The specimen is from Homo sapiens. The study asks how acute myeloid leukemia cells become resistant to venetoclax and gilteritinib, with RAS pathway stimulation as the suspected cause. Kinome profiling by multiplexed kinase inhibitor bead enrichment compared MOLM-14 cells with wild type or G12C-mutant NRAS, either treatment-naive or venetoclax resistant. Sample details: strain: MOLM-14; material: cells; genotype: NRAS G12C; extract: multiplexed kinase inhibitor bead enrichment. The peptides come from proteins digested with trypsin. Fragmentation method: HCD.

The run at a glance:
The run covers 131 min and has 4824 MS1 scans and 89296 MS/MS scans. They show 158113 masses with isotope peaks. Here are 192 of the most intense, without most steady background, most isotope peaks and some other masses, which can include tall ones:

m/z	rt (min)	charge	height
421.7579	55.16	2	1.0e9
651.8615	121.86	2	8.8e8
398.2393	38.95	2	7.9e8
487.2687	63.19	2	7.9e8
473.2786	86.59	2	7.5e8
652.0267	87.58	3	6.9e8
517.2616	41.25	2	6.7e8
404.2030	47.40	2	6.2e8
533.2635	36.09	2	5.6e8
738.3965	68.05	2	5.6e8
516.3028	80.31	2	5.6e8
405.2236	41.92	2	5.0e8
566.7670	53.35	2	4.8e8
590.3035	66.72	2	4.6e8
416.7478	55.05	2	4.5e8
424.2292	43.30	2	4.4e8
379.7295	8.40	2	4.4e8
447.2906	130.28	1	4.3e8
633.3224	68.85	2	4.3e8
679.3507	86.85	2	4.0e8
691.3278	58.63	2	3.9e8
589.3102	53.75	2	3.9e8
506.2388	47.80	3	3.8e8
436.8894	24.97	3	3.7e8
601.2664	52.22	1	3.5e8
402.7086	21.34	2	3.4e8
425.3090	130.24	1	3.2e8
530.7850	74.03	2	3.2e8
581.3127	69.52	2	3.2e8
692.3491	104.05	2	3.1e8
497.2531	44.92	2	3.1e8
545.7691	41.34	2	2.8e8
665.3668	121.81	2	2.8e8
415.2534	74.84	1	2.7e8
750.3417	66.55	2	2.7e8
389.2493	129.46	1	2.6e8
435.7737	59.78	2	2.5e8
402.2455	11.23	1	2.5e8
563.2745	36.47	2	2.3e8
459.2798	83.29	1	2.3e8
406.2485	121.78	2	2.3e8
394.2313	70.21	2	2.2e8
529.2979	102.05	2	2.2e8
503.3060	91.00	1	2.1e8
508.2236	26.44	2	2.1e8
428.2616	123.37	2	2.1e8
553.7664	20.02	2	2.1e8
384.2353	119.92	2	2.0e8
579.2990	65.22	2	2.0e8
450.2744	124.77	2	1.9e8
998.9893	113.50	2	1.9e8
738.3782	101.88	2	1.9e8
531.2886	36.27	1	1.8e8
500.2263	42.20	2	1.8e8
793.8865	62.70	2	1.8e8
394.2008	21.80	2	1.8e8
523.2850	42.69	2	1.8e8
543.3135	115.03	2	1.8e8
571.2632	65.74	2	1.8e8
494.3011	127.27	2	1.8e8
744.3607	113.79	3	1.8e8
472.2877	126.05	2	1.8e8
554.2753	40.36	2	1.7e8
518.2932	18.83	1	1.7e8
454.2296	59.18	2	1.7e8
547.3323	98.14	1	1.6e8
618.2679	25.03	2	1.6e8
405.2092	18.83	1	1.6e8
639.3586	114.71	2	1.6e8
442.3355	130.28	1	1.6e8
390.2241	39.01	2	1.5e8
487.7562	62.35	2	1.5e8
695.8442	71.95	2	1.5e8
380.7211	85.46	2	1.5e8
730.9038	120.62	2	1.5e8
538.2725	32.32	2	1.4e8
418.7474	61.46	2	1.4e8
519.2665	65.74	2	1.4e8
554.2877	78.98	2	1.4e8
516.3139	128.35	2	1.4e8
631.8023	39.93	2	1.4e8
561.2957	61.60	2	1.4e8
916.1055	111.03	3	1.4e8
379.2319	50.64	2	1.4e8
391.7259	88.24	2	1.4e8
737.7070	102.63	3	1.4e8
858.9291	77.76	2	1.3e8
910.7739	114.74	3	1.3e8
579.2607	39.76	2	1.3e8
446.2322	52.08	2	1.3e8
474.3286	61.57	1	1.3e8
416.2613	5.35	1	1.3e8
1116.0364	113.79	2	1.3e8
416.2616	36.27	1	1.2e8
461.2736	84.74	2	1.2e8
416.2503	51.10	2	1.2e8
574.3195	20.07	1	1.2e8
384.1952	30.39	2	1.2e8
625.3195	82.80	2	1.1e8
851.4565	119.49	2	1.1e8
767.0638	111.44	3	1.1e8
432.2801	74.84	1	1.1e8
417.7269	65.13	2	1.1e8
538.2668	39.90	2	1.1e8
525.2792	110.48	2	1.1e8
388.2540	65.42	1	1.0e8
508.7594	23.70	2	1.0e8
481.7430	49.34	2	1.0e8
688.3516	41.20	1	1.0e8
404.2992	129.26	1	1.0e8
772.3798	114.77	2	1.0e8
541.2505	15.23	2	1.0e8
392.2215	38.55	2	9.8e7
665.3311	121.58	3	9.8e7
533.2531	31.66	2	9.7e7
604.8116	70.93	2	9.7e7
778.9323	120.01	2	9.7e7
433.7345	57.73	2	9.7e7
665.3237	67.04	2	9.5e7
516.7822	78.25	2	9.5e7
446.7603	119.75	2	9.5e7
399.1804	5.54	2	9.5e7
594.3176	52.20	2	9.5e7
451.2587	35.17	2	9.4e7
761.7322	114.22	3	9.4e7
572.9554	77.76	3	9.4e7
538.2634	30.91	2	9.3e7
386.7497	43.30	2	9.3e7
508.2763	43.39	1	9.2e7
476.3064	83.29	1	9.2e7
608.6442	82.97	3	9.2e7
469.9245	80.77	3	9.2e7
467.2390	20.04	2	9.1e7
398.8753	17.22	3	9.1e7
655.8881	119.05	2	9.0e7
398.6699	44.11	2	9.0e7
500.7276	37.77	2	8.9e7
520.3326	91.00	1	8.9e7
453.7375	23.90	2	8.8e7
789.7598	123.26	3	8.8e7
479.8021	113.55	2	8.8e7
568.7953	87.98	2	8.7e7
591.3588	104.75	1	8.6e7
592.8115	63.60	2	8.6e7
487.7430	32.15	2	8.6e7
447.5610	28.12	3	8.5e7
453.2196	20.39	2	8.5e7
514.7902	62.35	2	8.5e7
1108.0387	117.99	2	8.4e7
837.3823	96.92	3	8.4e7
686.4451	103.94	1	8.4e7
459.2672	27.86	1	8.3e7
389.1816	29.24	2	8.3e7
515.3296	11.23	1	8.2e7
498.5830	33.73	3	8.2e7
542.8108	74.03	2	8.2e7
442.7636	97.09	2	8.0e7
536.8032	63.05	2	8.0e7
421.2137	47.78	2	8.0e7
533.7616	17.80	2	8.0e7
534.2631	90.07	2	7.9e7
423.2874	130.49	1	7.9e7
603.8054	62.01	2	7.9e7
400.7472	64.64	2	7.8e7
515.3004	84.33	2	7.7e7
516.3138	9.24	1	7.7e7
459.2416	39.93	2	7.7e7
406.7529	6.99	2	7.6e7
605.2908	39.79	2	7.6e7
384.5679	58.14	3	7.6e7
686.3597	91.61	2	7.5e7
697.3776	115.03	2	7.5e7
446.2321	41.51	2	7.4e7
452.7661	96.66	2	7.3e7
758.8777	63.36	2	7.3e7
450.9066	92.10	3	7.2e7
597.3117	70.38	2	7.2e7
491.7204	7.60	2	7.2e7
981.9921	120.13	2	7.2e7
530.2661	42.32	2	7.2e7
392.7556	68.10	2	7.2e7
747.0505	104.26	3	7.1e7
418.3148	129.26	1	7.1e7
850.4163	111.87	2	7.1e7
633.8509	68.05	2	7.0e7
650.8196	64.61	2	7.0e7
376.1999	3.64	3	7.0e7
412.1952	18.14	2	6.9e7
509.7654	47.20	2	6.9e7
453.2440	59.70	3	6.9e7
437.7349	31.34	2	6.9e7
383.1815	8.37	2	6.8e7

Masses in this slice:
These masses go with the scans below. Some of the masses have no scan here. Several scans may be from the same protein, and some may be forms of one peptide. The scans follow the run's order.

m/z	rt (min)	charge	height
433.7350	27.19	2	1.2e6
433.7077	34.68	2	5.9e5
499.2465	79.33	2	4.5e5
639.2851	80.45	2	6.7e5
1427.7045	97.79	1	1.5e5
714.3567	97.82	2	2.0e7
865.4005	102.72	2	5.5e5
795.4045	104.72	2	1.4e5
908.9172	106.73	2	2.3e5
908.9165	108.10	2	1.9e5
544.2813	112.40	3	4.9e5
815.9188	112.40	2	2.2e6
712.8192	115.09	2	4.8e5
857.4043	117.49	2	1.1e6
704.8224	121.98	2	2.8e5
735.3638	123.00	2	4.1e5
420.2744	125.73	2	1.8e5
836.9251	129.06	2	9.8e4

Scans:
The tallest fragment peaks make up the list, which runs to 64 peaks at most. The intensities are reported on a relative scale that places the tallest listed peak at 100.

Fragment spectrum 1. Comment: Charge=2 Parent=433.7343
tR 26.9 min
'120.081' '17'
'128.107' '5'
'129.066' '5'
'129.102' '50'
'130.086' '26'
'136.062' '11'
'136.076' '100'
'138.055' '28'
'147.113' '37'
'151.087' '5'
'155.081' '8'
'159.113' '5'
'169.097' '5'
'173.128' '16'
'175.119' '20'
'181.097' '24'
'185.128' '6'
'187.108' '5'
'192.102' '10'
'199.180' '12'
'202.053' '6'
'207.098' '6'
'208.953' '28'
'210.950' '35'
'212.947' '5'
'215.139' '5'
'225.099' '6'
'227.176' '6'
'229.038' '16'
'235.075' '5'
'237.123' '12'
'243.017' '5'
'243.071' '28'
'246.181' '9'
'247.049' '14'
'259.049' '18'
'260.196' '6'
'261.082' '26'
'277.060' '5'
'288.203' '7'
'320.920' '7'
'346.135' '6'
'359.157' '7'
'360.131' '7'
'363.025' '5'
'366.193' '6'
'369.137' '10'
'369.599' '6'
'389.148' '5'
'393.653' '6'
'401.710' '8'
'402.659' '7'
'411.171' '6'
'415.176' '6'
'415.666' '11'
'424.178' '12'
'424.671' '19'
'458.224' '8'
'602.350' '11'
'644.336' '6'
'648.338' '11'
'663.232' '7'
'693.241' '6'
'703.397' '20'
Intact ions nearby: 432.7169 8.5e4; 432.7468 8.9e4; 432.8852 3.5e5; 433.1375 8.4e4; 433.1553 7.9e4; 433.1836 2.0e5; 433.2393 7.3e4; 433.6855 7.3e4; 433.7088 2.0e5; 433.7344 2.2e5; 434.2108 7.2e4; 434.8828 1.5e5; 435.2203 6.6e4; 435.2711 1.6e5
Identified fragments:
y1-H2O 129.102
y1-NH3 130.086
immonium Y 136.076
y1 147.113
a2 237.123
y2 246.181
internal TEQ 359.157
internal TEQV 458.224
y5 602.350
y6 703.397
Top hit: YTEQVVK
Match confidence: 0.95

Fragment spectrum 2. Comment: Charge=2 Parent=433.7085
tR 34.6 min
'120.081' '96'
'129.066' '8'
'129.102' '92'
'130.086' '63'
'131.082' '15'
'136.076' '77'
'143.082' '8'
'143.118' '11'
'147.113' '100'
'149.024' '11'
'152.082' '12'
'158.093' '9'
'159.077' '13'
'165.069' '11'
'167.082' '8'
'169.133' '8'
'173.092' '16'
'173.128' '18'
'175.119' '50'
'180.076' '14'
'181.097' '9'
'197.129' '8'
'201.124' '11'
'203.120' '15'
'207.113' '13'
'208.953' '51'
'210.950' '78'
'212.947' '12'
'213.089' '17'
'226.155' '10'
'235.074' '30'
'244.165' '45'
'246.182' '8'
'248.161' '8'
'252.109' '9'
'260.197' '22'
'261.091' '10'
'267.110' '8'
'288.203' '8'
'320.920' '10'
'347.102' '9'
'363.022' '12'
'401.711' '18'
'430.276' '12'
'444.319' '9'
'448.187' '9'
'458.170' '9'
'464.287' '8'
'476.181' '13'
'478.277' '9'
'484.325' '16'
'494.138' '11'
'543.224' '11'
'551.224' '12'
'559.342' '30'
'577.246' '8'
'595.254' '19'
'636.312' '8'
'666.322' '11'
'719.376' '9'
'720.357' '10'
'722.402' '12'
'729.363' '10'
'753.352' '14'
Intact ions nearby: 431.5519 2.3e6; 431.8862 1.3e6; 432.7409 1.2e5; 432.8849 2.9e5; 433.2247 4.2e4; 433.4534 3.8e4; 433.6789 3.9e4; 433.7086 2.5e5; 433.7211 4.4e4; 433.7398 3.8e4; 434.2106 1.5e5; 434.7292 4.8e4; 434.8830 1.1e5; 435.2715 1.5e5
Identified fragments:
y1-H2O 129.102
y1-NH3 130.086
y1 147.113
y2 260.197
p-CH4SO++ 401.711
y4 444.319
b4 494.138
b5-CH4SO 543.224
y5 559.342
y6 719.376
Top hit: M(+15.99)C(+57.02)DALIK
Match confidence: 0.99

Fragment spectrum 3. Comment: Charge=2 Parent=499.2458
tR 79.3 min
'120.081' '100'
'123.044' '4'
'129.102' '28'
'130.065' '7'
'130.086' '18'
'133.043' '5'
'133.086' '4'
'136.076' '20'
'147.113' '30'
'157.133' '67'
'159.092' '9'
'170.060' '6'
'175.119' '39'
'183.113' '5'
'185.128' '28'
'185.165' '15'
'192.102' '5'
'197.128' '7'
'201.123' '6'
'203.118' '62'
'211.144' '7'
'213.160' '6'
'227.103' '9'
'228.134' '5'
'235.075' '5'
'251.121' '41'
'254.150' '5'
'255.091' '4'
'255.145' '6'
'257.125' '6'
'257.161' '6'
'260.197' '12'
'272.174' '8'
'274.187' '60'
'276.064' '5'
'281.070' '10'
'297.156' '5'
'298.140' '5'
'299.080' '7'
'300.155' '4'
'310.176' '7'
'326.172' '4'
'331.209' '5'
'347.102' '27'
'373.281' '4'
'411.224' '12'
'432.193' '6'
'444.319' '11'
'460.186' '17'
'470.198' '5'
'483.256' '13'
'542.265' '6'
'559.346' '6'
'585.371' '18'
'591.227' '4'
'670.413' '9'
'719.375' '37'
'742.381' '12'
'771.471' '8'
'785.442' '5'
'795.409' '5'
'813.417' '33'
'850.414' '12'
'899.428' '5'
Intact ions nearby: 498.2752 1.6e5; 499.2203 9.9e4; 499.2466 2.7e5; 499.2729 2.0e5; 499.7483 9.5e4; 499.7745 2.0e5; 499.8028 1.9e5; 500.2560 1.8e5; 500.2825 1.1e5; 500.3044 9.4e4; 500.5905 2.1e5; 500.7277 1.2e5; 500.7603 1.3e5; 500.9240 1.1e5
Compared with scan 2, the neutral mass is about 131.07 Da heavier. The peaks in common include scan 2's y1, y2, y4, y5 and y6.
Identified fragments:
immonium F 120.081
y1-H2O 129.102
y1-NH3 130.086
immonium C(cam) 133.043
y1 147.113
a2 251.121
y2 260.197
internal DAL 300.155
internal C(+57.02)DA 347.102
y3 373.281
y4 444.319
internal C(+57.02)DAL 460.186
y5 559.346
y6 719.375
y7 850.414
Top hit: FMC(+57.02)DALIK
Match confidence: 0.99

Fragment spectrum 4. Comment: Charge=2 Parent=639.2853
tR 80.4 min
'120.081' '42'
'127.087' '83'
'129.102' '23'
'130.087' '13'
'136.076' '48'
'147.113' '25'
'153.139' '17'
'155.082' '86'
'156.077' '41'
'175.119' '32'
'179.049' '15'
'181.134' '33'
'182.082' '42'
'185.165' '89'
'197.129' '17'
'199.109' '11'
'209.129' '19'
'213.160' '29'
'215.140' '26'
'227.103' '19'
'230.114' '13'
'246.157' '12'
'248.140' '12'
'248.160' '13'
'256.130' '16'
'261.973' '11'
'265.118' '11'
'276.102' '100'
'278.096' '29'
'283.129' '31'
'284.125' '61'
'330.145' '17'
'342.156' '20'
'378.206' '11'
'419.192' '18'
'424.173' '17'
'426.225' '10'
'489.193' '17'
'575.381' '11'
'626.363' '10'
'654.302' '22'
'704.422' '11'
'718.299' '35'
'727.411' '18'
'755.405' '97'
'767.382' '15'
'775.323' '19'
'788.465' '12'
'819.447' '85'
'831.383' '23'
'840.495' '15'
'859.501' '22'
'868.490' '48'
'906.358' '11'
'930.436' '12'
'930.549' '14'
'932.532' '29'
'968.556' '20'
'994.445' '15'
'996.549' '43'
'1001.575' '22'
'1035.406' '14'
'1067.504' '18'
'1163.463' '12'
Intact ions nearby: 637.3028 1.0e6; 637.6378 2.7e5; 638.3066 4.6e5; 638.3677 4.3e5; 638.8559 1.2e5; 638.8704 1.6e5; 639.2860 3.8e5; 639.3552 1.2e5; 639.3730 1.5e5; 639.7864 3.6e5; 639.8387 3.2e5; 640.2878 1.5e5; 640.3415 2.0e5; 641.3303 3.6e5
Identified fragments:
a2 127.087
immonium Y 136.076
b2 155.082
y1 156.077
a3 256.130
b3 284.125
y2 342.156
y3 489.193
y5-CH4SO 654.302
y5 718.299
y6-CH4SO 767.382
y6 831.383
y7 994.445
Top hit: GPEYLTQM(+15.99)WH
Match confidence: 0.98

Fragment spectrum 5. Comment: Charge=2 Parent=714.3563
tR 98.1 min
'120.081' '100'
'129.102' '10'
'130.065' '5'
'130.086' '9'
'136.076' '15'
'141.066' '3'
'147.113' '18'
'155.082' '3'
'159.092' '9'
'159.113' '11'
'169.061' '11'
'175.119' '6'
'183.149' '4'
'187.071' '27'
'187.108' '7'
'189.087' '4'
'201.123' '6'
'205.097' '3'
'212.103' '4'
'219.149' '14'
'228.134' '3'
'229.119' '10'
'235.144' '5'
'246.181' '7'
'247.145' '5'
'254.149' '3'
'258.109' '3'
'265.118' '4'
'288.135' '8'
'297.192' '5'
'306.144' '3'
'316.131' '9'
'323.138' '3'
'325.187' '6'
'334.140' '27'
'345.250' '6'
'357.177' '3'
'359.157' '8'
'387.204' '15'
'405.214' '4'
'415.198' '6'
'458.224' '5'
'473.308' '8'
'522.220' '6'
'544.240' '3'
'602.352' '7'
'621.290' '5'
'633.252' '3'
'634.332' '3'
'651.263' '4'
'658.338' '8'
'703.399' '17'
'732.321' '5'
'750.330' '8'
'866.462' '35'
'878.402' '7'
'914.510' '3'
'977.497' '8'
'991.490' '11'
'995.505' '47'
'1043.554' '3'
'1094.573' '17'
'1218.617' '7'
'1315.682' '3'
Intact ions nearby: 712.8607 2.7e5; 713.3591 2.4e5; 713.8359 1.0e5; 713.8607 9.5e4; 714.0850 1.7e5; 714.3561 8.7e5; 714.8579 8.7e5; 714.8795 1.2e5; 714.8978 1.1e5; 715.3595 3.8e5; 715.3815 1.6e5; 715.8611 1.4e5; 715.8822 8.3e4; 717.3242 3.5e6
Compared with scan 1, this peptide measures about 561.24 Da heavier. Recurring here: that scan's y1, y2, y5 and y6.
Identified fragments:
immonium F 120.081
y1-H2O 129.102
y1-NH3 130.086
immonium Y 136.076
y1 147.113
b2-H2O 169.061
b2 187.071
internal VE-CO 201.123
internal GF 205.097
internal FV-CO 219.149
internal QV 228.134
internal VE 229.119
y2 246.181
internal FV 247.145
internal EQ 258.109
internal YT 265.118
a3 306.144
b3-H2O 316.131
b3 334.140
y3 345.250
internal EQV 357.177
internal TEQ 359.157
b4-H2O 415.198
internal TEQV 458.224
y4 473.308
internal YTEQ 522.220
b5-H2O 544.240
y5 602.352
y6 703.399
y7 866.462
y8-H2O 977.497
y8 995.505
y9 1094.573
Top hit: EGFVEYTEQVVK
Match confidence: 0.99
Likely interfering peptide: IPGGIIEDSC(+57.02)VLR [z=2] - y1 175.119, b4 325.187, y5 634.332, y7 878.402, y8 991.490, y11 1218.617

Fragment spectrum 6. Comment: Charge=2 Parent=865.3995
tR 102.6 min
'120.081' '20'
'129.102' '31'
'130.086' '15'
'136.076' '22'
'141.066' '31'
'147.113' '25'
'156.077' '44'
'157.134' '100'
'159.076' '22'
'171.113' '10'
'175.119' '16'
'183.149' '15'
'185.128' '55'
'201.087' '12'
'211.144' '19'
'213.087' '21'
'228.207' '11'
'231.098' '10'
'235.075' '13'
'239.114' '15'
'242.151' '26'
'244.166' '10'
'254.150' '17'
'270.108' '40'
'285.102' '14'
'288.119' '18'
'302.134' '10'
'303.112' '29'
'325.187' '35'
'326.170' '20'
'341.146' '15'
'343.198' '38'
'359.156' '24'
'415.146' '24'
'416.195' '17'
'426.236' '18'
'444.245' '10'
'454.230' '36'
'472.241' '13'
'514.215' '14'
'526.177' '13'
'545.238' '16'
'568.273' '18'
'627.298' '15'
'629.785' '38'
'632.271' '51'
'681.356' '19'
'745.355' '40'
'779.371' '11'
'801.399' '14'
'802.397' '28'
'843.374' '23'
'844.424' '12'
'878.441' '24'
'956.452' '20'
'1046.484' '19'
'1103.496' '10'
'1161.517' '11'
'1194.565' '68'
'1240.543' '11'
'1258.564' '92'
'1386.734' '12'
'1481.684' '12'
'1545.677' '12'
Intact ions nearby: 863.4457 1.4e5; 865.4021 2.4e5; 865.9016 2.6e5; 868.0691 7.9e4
Identified fragments:
internal GT-H2O 141.066
y1 156.077
a2 157.134
internal GT 159.076
internal IG 171.113
b2 185.128
internal PD 213.087
internal TE 231.098
y2-CH4SO 239.114
b3 242.151
internal GTE-H2O 270.108
y2-H2O 285.102
internal GTE 288.119
internal SDV 302.134
y2 303.112
b4-H2O 325.187
b4 343.198
internal PDSD 415.146
y3 416.195
a5 444.245
b5-H2O 454.230
b5 472.241
internal PDSDV 514.215
y4 545.238
y5-CH4SO 568.273
internal PDSDVL 627.298
y11++ 629.785
y5 632.271
y6-CH4SO 681.356
y6 745.355
y7 844.424
y9 1046.484
y10 1161.517
y11-CH4SO 1194.565
y11-H2O 1240.543
y11 1258.564
y14-CH4SO 1481.684
y14 1545.677
Top hit: AIGTEPDSDVLSEIM(+15.99)H
Match confidence: 0.99

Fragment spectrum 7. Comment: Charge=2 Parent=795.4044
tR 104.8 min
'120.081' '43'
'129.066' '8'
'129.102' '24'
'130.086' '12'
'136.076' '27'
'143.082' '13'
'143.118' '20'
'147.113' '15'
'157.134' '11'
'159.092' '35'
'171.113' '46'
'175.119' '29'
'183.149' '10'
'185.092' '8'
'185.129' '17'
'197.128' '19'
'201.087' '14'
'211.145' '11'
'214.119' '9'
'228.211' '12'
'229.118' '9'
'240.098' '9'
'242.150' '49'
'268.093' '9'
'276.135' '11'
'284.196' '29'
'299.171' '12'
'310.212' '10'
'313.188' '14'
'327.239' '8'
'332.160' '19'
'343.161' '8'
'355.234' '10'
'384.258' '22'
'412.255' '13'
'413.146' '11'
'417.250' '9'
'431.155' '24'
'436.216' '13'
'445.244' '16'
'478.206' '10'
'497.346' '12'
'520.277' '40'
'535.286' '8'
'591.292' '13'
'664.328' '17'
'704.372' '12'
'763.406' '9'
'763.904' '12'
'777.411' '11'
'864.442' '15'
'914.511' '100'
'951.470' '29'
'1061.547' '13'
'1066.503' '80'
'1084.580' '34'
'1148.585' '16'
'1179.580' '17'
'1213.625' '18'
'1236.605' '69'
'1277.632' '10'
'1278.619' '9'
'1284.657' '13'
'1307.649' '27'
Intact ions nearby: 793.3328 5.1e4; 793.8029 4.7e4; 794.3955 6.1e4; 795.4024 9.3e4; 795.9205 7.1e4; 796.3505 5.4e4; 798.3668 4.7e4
Identified fragments:
a2 143.118
b2 171.113
y1 175.119
internal AAA 214.119
b3 242.150
b4 313.188
internal AAAE 343.161
y4 478.206
y5 591.292
y6 704.372
p-CH4SO++ 763.406
p-CH4SO++ isotope 763.904
y8 914.511
y9 1061.547
y10-CH4SO 1084.580
y10 1148.585
y11-CH4SO 1213.625
y11 1277.632
y12-CH4SO 1284.657
Top hit: VAAAESM(+15.99)PLLLECAR
Match confidence: 0.99

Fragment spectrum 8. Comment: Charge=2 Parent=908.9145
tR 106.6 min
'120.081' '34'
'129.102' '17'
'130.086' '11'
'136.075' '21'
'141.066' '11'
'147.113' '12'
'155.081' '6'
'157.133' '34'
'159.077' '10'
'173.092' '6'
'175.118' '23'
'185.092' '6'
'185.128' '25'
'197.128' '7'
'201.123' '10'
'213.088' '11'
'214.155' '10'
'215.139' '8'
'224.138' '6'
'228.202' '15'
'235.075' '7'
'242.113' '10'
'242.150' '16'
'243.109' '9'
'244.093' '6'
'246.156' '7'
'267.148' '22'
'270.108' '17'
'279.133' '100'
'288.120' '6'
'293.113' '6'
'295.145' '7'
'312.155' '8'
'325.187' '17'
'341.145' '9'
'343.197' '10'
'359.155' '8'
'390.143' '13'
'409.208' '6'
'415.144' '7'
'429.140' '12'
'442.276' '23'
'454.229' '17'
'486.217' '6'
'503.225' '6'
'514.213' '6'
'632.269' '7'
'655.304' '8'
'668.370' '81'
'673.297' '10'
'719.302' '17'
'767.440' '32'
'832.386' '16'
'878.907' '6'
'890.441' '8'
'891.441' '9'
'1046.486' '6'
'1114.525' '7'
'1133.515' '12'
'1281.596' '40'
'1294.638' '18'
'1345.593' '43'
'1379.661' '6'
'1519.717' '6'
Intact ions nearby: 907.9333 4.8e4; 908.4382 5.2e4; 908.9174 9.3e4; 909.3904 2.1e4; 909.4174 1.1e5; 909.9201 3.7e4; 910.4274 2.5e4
Compared with scan 6, the neutral mass is about 87.03 Da heavier. Shared peaks include that scan's b2, b3 and b4. Shifted by that mass: that scan's y1 to 243.109 (y2 here), y2 to 390.143 (y3 here), y3 to 503.225 (y4 here), y4 to 632.269 (y5 here), y5 to 719.302 (y6 here).
Identified fragments:
a2 157.133
b2 185.128
a3 214.155
b3-H2O 224.138
b3 242.150
y2 243.109
internal GTE-H2O 270.108
internal GTE 288.120
b4-H2O 325.187
b4 343.197
y3 390.143
internal PDSD 415.144
b5-H2O 454.229
y4 503.225
internal PDSDV 514.213
y5 632.269
y6-CH4SO 655.304
y12++ 673.297
y6 719.302
y7 832.386
y9 1046.486
y10 1133.515
y12-CH4SO 1281.596
y12 1345.593
Top hit: AIGTEPDSDVLSEIM(+15.99)HS
Match confidence: 0.99

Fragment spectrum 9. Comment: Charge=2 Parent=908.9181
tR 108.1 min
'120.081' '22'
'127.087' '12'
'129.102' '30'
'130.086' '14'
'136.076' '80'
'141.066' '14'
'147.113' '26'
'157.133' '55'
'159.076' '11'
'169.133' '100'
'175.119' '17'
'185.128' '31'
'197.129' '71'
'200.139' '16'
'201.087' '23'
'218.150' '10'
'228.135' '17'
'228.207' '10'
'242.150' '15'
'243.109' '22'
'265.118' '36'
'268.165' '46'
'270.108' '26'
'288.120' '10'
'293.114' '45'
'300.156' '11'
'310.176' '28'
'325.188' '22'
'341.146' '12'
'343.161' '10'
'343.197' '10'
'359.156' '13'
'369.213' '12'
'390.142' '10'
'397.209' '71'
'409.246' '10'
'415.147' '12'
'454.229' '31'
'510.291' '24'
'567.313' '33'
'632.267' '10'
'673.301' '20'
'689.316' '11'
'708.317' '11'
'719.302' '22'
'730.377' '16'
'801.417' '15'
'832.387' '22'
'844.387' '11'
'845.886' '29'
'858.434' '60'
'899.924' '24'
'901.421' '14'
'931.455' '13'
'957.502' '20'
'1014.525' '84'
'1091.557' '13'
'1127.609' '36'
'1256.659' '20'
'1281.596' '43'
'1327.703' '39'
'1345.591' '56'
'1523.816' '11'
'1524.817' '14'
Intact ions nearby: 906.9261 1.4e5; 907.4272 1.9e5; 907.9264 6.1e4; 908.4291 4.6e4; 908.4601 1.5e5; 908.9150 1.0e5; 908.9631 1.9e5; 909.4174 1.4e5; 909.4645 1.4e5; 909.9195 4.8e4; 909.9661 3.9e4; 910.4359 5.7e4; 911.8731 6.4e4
The same precursor as scan 8, but 2 min later. Shared peaks include that scan's b4, y2, y3, y5, y6, y7, y12 and y12++.
Identified fragments:
a2 157.133
b2 185.128
b3 242.150
y2 243.109
internal GTE-H2O 270.108
internal GTE 288.120
b4-H2O 325.188
b4 343.197
y3 390.142
internal PDSD 415.147
b5-H2O 454.229
y5 632.267
y12++ 673.301
y6 719.302
y7 832.387
y8 931.455
y12-CH4SO 1281.596
y12 1345.591
Top hit: AIGTEPDSDVLSEIM(+15.99)HS
Match confidence: 0.99

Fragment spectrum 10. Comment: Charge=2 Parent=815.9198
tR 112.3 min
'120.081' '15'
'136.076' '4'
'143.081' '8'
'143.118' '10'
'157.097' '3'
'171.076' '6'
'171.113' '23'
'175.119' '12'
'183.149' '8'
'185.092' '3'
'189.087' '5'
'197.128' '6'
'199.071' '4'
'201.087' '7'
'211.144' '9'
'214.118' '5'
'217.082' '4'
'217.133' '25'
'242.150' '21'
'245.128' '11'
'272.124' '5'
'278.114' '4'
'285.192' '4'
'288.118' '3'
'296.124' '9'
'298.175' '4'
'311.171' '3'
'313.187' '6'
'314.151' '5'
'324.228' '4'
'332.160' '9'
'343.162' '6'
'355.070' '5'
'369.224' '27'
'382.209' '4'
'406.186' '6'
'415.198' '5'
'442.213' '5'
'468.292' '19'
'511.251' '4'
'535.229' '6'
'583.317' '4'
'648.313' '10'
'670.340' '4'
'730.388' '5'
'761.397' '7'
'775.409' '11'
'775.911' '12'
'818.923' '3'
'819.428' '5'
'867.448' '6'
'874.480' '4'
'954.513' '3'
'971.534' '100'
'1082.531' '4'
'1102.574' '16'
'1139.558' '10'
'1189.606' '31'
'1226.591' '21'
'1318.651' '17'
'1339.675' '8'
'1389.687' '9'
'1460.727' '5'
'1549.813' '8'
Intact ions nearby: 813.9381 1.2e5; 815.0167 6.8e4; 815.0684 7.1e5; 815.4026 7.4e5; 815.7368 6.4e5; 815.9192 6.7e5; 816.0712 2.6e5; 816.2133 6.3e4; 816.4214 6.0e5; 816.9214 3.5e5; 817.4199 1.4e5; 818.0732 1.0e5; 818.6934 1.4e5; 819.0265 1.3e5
Compared with scan 7, this peptide measures about 41.03 Da heavier. Shared peaks include scan 7's b2, b3, b4 and y1. Shifted by that mass: scan 7's y9 to 1102.574, y10 to 1189.606, y11 to 1318.651.
Identified fragments:
internal AA 143.081
a2 143.118
b2 171.113
y1 175.119
internal PL-CO 183.149
internal AE 201.087
internal PL 211.144
internal AAA 214.118
b3 242.150
internal AAE 272.124
a4 285.192
internal AES 288.118
b4 313.187
internal PLL 324.228
internal AAAE 343.162
y3 406.186
b6-H2O 511.251
y4 535.229
y5 648.313
y6 761.397
y7 874.480
y8-NH3 954.513
y8 971.534
y9 1102.574
y10 1189.606
y11 1318.651
y12 1389.687
y13 1460.727
Top hit: VAAAESMPLLLEC(+57.02)AR
Match confidence: 0.99
Likely interfering peptide: ESPFSTSASPLLSGSQHFDVPPR [z=3] - b2 217.082, y3 369.224, y4 468.292, y5 583.317, y6 730.388, y7 867.448, y9 1082.531, y10 1139.558, y11 1226.591, y12 1339.675, y14 1549.813

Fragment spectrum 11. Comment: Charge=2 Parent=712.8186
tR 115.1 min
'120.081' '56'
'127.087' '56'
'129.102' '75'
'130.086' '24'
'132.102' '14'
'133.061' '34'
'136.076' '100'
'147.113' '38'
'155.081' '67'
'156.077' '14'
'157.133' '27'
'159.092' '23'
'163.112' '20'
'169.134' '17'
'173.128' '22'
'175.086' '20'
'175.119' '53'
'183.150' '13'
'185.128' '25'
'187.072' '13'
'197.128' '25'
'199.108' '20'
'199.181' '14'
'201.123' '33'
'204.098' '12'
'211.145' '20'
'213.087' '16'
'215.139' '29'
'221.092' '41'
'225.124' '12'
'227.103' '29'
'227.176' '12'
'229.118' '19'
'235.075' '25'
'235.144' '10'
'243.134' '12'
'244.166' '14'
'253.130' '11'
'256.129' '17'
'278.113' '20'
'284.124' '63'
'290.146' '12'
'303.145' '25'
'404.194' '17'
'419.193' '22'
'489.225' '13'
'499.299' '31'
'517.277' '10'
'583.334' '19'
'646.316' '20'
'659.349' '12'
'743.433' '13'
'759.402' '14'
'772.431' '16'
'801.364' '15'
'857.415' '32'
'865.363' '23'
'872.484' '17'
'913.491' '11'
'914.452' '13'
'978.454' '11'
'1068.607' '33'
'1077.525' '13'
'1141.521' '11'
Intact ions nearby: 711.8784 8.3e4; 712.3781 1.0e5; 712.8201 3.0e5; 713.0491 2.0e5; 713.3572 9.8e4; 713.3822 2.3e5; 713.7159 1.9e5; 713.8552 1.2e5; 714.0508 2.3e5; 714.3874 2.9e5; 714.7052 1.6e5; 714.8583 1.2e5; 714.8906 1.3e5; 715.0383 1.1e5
Compared with scan 4, the neutral mass is about 147.07 Da heavier. The peaks in common include scan 4's b2 and b3. Moved by the same mass: scan 4's y1 to 303.145 (y2 here), y2 to 489.225 (y3 here), y5 to 865.363 (y6 here), y6 to 978.454 (y7 here), y7 to 1141.521 (y8 here).
Identified fragments:
immonium F 120.081
a2 127.087
immonium Y 136.076
b2 155.081
immonium W 159.092
a3 256.129
b3 284.124
y2 303.145
y3 489.225
y6-CH4SO 801.364
y6 865.363
y7-CH4SO 914.452
y7 978.454
y8 1141.521
Top hit: GPEYLTQM(+15.99)WHF
Match confidence: 0.98

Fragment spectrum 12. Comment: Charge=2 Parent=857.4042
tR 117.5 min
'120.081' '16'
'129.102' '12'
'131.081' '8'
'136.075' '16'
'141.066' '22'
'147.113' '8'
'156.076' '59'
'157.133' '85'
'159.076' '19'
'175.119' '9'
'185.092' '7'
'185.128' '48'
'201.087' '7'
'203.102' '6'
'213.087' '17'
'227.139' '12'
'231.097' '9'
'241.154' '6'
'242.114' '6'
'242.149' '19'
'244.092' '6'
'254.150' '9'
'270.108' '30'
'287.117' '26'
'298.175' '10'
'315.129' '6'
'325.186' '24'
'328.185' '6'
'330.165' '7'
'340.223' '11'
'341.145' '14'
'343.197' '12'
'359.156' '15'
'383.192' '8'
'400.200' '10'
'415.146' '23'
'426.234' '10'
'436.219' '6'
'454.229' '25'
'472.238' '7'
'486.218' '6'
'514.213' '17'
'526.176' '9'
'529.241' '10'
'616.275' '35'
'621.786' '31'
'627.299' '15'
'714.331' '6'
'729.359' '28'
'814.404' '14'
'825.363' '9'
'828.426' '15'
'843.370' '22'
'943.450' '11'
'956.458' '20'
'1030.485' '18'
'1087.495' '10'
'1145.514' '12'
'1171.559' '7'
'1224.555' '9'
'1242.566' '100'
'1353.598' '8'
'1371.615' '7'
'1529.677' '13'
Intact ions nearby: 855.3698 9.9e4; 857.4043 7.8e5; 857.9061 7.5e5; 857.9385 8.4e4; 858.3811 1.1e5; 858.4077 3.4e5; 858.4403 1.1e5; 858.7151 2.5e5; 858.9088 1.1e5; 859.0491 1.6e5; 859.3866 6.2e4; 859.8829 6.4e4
Against scan 6, this peptide measures about 15.99 Da lighter. The peaks in common include scan 6's b2, b3, b4, b5 and y1. Moved by the same mass: scan 6's y2 to 287.117, y3 to 400.200, y4 to 529.241, y5 to 616.275, y6 to 729.359.
Identified fragments:
internal GT-CO 131.081
internal GT-H2O 141.066
y1 156.076
a2 157.133
internal GT 159.076
internal PD-CO 185.092
b2 185.128
internal TE-CO 203.102
internal PD 213.087
internal TE 231.097
b3 242.149
y2 287.117
b4-H2O 325.186
internal DVL 328.185
internal LSE 330.165
b4 343.197
y3 400.200
internal PDSD 415.146
b5-H2O 454.229
b5 472.238
internal PDSDV 514.213
y4 529.241
y5 616.275
y11++ 621.786
internal PDSDVL 627.299
y6 729.359
y7 828.426
y8 943.450
y9 1030.485
y10 1145.514
y11-H2O 1224.555
y11 1242.566
y12-H2O 1353.598
y12 1371.615
y14 1529.677
Top hit: AIGTEPDSDVLSEIMH
Match confidence: 0.99

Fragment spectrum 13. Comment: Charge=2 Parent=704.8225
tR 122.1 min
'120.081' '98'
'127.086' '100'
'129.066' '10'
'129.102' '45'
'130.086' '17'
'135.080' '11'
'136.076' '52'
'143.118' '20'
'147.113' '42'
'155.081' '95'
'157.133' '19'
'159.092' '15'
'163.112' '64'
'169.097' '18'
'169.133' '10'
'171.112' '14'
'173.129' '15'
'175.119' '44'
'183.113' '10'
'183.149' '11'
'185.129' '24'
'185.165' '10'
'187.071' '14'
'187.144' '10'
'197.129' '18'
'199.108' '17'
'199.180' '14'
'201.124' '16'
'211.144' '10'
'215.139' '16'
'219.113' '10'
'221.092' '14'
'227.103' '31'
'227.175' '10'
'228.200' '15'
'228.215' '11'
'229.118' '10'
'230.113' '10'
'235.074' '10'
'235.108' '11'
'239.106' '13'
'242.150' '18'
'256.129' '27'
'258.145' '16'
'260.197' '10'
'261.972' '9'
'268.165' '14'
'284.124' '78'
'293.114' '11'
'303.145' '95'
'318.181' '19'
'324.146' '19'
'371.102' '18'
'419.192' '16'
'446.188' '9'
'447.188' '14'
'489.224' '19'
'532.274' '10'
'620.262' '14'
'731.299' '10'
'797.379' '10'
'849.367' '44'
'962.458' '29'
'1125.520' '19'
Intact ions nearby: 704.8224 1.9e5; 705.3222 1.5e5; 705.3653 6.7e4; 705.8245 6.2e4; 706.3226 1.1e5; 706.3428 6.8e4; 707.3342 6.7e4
Against scan 11, this peptide measures about 15.99 Da lighter. Recurring here: that scan's b2, b3, y2 and y3. Shifted by that mass: scan 11's y6 to 849.367, y7 to 962.458, y8 to 1125.520.
Identified fragments:
immonium F 120.081
a2 127.086
immonium Y 136.076
b2 155.081
immonium W 159.092
internal LT-CO 187.144
internal LT-H2O 197.129
internal PE-CO 199.108
internal LT 215.139
internal PE 227.103
internal TQ 230.113
a3 256.129
b3 284.124
internal EY 293.114
y2 303.145
internal WH 324.146
a4 419.192
internal QMW 446.188
b4 447.188
y3 489.224
y4 620.262
y5-NH3 731.299
y6 849.367
y7 962.458
y8 1125.520
Top hit: GPEYLTQMWHF
Match confidence: 0.99

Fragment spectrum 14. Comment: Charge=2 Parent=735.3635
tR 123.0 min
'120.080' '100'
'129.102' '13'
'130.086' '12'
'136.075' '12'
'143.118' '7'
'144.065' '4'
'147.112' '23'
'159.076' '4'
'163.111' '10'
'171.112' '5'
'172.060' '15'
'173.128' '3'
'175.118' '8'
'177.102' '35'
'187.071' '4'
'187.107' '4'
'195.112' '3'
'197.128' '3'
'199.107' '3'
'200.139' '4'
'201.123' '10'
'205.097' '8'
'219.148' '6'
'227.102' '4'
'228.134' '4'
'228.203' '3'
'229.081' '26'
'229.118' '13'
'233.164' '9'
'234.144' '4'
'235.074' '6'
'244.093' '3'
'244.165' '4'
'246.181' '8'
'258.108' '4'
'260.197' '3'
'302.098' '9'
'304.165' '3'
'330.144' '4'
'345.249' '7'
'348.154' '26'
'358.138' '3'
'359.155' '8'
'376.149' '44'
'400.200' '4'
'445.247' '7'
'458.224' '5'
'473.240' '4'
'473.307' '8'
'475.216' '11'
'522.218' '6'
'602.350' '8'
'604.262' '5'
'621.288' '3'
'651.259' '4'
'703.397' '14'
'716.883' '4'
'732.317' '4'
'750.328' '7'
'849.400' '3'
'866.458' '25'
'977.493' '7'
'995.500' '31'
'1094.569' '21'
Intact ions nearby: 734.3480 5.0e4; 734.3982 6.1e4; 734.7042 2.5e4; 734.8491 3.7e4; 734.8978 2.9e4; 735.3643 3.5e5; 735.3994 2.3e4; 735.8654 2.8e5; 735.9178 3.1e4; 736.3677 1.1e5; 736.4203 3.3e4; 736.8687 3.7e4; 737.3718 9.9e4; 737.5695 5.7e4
Against scan 5, this peptide measures about 42.01 Da heavier. Recurring here: that scan's y2, y3, y4, y5, y6, y7, y8 and y9. Moved by the same mass: that scan's b2 to 229.081, b3 to 376.149.
Identified fragments:
immonium F 120.080
y1-H2O 129.102
y1-NH3 130.086
immonium Y 136.075
a1 144.065
y1 147.112
b1 172.060
internal GF-CO 177.102
internal QV-CO 200.139
internal VE-CO 201.123
internal GF 205.097
internal QV 228.134
b2 229.081
internal VE 229.118
y2 246.181
internal EQ 258.108
internal GFV 304.165
y3 345.249
a3 348.154
b3-H2O 358.138
internal TEQ 359.155
b3 376.149
internal TEQV 458.224
y4 473.307
b4 475.216
internal YTEQ 522.218
y5 602.350
b5 604.262
y6 703.397
y7 866.458
y8-H2O 977.493
y8 995.500
y9 1094.569
Top hit: (+42.01)-EGFVEYTEQVVK
Match confidence: 0.90

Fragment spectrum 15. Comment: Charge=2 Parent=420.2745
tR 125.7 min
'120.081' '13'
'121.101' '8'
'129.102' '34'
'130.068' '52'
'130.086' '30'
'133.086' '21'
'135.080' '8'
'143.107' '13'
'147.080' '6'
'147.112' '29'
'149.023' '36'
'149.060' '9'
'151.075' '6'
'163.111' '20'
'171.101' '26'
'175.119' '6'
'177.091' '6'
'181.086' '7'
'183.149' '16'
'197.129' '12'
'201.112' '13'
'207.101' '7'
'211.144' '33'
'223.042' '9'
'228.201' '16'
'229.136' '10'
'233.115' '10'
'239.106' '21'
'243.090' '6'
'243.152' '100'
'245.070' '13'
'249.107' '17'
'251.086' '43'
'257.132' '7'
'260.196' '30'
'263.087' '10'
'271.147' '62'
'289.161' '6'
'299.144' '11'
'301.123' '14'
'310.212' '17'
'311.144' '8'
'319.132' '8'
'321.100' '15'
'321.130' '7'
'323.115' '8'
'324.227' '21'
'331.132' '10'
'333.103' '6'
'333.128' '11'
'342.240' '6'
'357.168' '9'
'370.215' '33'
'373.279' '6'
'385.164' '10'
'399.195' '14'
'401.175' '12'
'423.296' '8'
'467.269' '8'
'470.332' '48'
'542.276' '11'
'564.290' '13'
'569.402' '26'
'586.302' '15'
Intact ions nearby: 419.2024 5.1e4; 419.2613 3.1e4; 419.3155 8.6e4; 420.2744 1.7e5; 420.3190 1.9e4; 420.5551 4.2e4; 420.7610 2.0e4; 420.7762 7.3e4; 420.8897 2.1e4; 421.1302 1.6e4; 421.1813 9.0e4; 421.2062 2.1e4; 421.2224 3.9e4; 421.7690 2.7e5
Identified fragments:
y1-H2O 129.102
y1-NH3 130.086
y1 147.112
a2 243.152
y2 260.196
b2 271.147
internal VPL 310.212
internal PLL 324.227
b3 370.215
y3 373.279
internal VPLL 423.296
b4 467.269
y4 470.332
y5 569.402
Top hit: (+26.02)-LMVPLLK
Match confidence: 0.85
Competing matches: something else [0.15]

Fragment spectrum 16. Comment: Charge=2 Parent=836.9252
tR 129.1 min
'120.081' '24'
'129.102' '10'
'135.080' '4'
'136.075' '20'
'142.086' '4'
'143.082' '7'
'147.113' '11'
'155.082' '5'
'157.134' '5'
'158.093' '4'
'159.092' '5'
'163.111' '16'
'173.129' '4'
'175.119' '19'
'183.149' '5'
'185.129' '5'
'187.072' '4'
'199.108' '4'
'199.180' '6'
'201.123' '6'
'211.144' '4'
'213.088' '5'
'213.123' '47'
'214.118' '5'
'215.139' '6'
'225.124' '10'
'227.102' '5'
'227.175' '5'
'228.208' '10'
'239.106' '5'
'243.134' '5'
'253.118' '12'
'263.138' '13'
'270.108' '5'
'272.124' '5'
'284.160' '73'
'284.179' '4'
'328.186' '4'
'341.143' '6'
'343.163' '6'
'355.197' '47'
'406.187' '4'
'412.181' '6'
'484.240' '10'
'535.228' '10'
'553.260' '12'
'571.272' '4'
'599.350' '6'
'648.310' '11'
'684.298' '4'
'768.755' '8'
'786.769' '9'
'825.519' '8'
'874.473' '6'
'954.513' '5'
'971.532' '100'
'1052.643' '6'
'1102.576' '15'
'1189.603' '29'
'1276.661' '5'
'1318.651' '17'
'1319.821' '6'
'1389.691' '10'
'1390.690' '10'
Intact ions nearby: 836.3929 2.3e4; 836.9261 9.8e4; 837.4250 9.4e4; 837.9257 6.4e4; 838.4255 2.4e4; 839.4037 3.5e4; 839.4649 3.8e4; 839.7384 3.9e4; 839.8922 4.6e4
Against scan 10, this peptide measures about 42.01 Da heavier. Recurring here: scan 10's y4, y5, y7, y8, y9, y10, y11 and y12. Moved by the same mass: scan 10's b2 to 213.123, b3 to 284.160, b4 to 355.197.
Identified fragments:
b1 142.086
internal AA 143.082
y1-NH3 158.093
y1 175.119
internal PL-CO 183.149
a2 185.129
internal LL-CO 199.180
internal PL 211.144
b2 213.123
internal AAA 214.118
internal LE-CO 215.139
internal LE-H2O 225.124
internal LL 227.175
internal LE 243.134
internal AAE 272.124
b3 284.160
internal AAAE 343.163
b4 355.197
y3 406.187
b5 484.240
y4 535.228
b6-H2O 553.260
b6 571.272
y5 648.310
b7-H2O 684.298
y7 874.473
y8-NH3 954.513
y8 971.532
y9 1102.576
y10 1189.603
y11 1318.651
y12 1389.691
y12 isotope 1390.690
Top hit: (+42.01)-VAAAESMPLLLEC(+57.02)AR
Match confidence: 0.90

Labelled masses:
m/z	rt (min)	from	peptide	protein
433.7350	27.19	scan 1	YTEQVVK	IPO5 (or a close relative)
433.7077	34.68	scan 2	M(+15.99)C(+57.02)DALIK	IPO5
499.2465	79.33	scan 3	FMC(+57.02)DALIK	IPO5
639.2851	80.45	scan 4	GPEYLTQM(+15.99)WH	IPO5
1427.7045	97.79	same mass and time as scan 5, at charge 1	EGFVEYTEQVVK	IPO5 (or a close relative)
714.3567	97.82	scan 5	EGFVEYTEQVVK	IPO5 (or a close relative)
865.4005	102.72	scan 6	AIGTEPDSDVLSEIM(+15.99)H	IPO5
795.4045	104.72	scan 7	VAAAESM(+15.99)PLLLECAR	IPO5
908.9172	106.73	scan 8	AIGTEPDSDVLSEIM(+15.99)HS	IPO5
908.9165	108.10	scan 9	AIGTEPDSDVLSEIM(+15.99)HS	IPO5
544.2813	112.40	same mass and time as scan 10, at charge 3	VAAAESMPLLLEC(+57.02)AR	IPO5
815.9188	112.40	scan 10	VAAAESMPLLLEC(+57.02)AR	IPO5
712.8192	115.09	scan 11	GPEYLTQM(+15.99)WHF	IPO5
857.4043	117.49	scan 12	AIGTEPDSDVLSEIMH	IPO5
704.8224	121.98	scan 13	GPEYLTQMWHF	IPO5
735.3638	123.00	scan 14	(+42.01)-EGFVEYTEQVVK	IPO5 (or a close relative)
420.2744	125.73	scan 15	(+26.02)-LMVPLLK	IPO5 (or a close relative)
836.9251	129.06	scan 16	(+42.01)-VAAAESMPLLLEC(+57.02)AR	IPO5

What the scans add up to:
- Scans 1, 2, 3, 4, 5, 6, 7, 8, 9, 10, 11, 12, 13, 14, 15 and 16: 10 peptides of Importin-5 (IPO5, O00410). These scans cover residues 694-712, 721-735 and 738-772 of its 1097 residues. 3 of the peptides could also come from a close relative.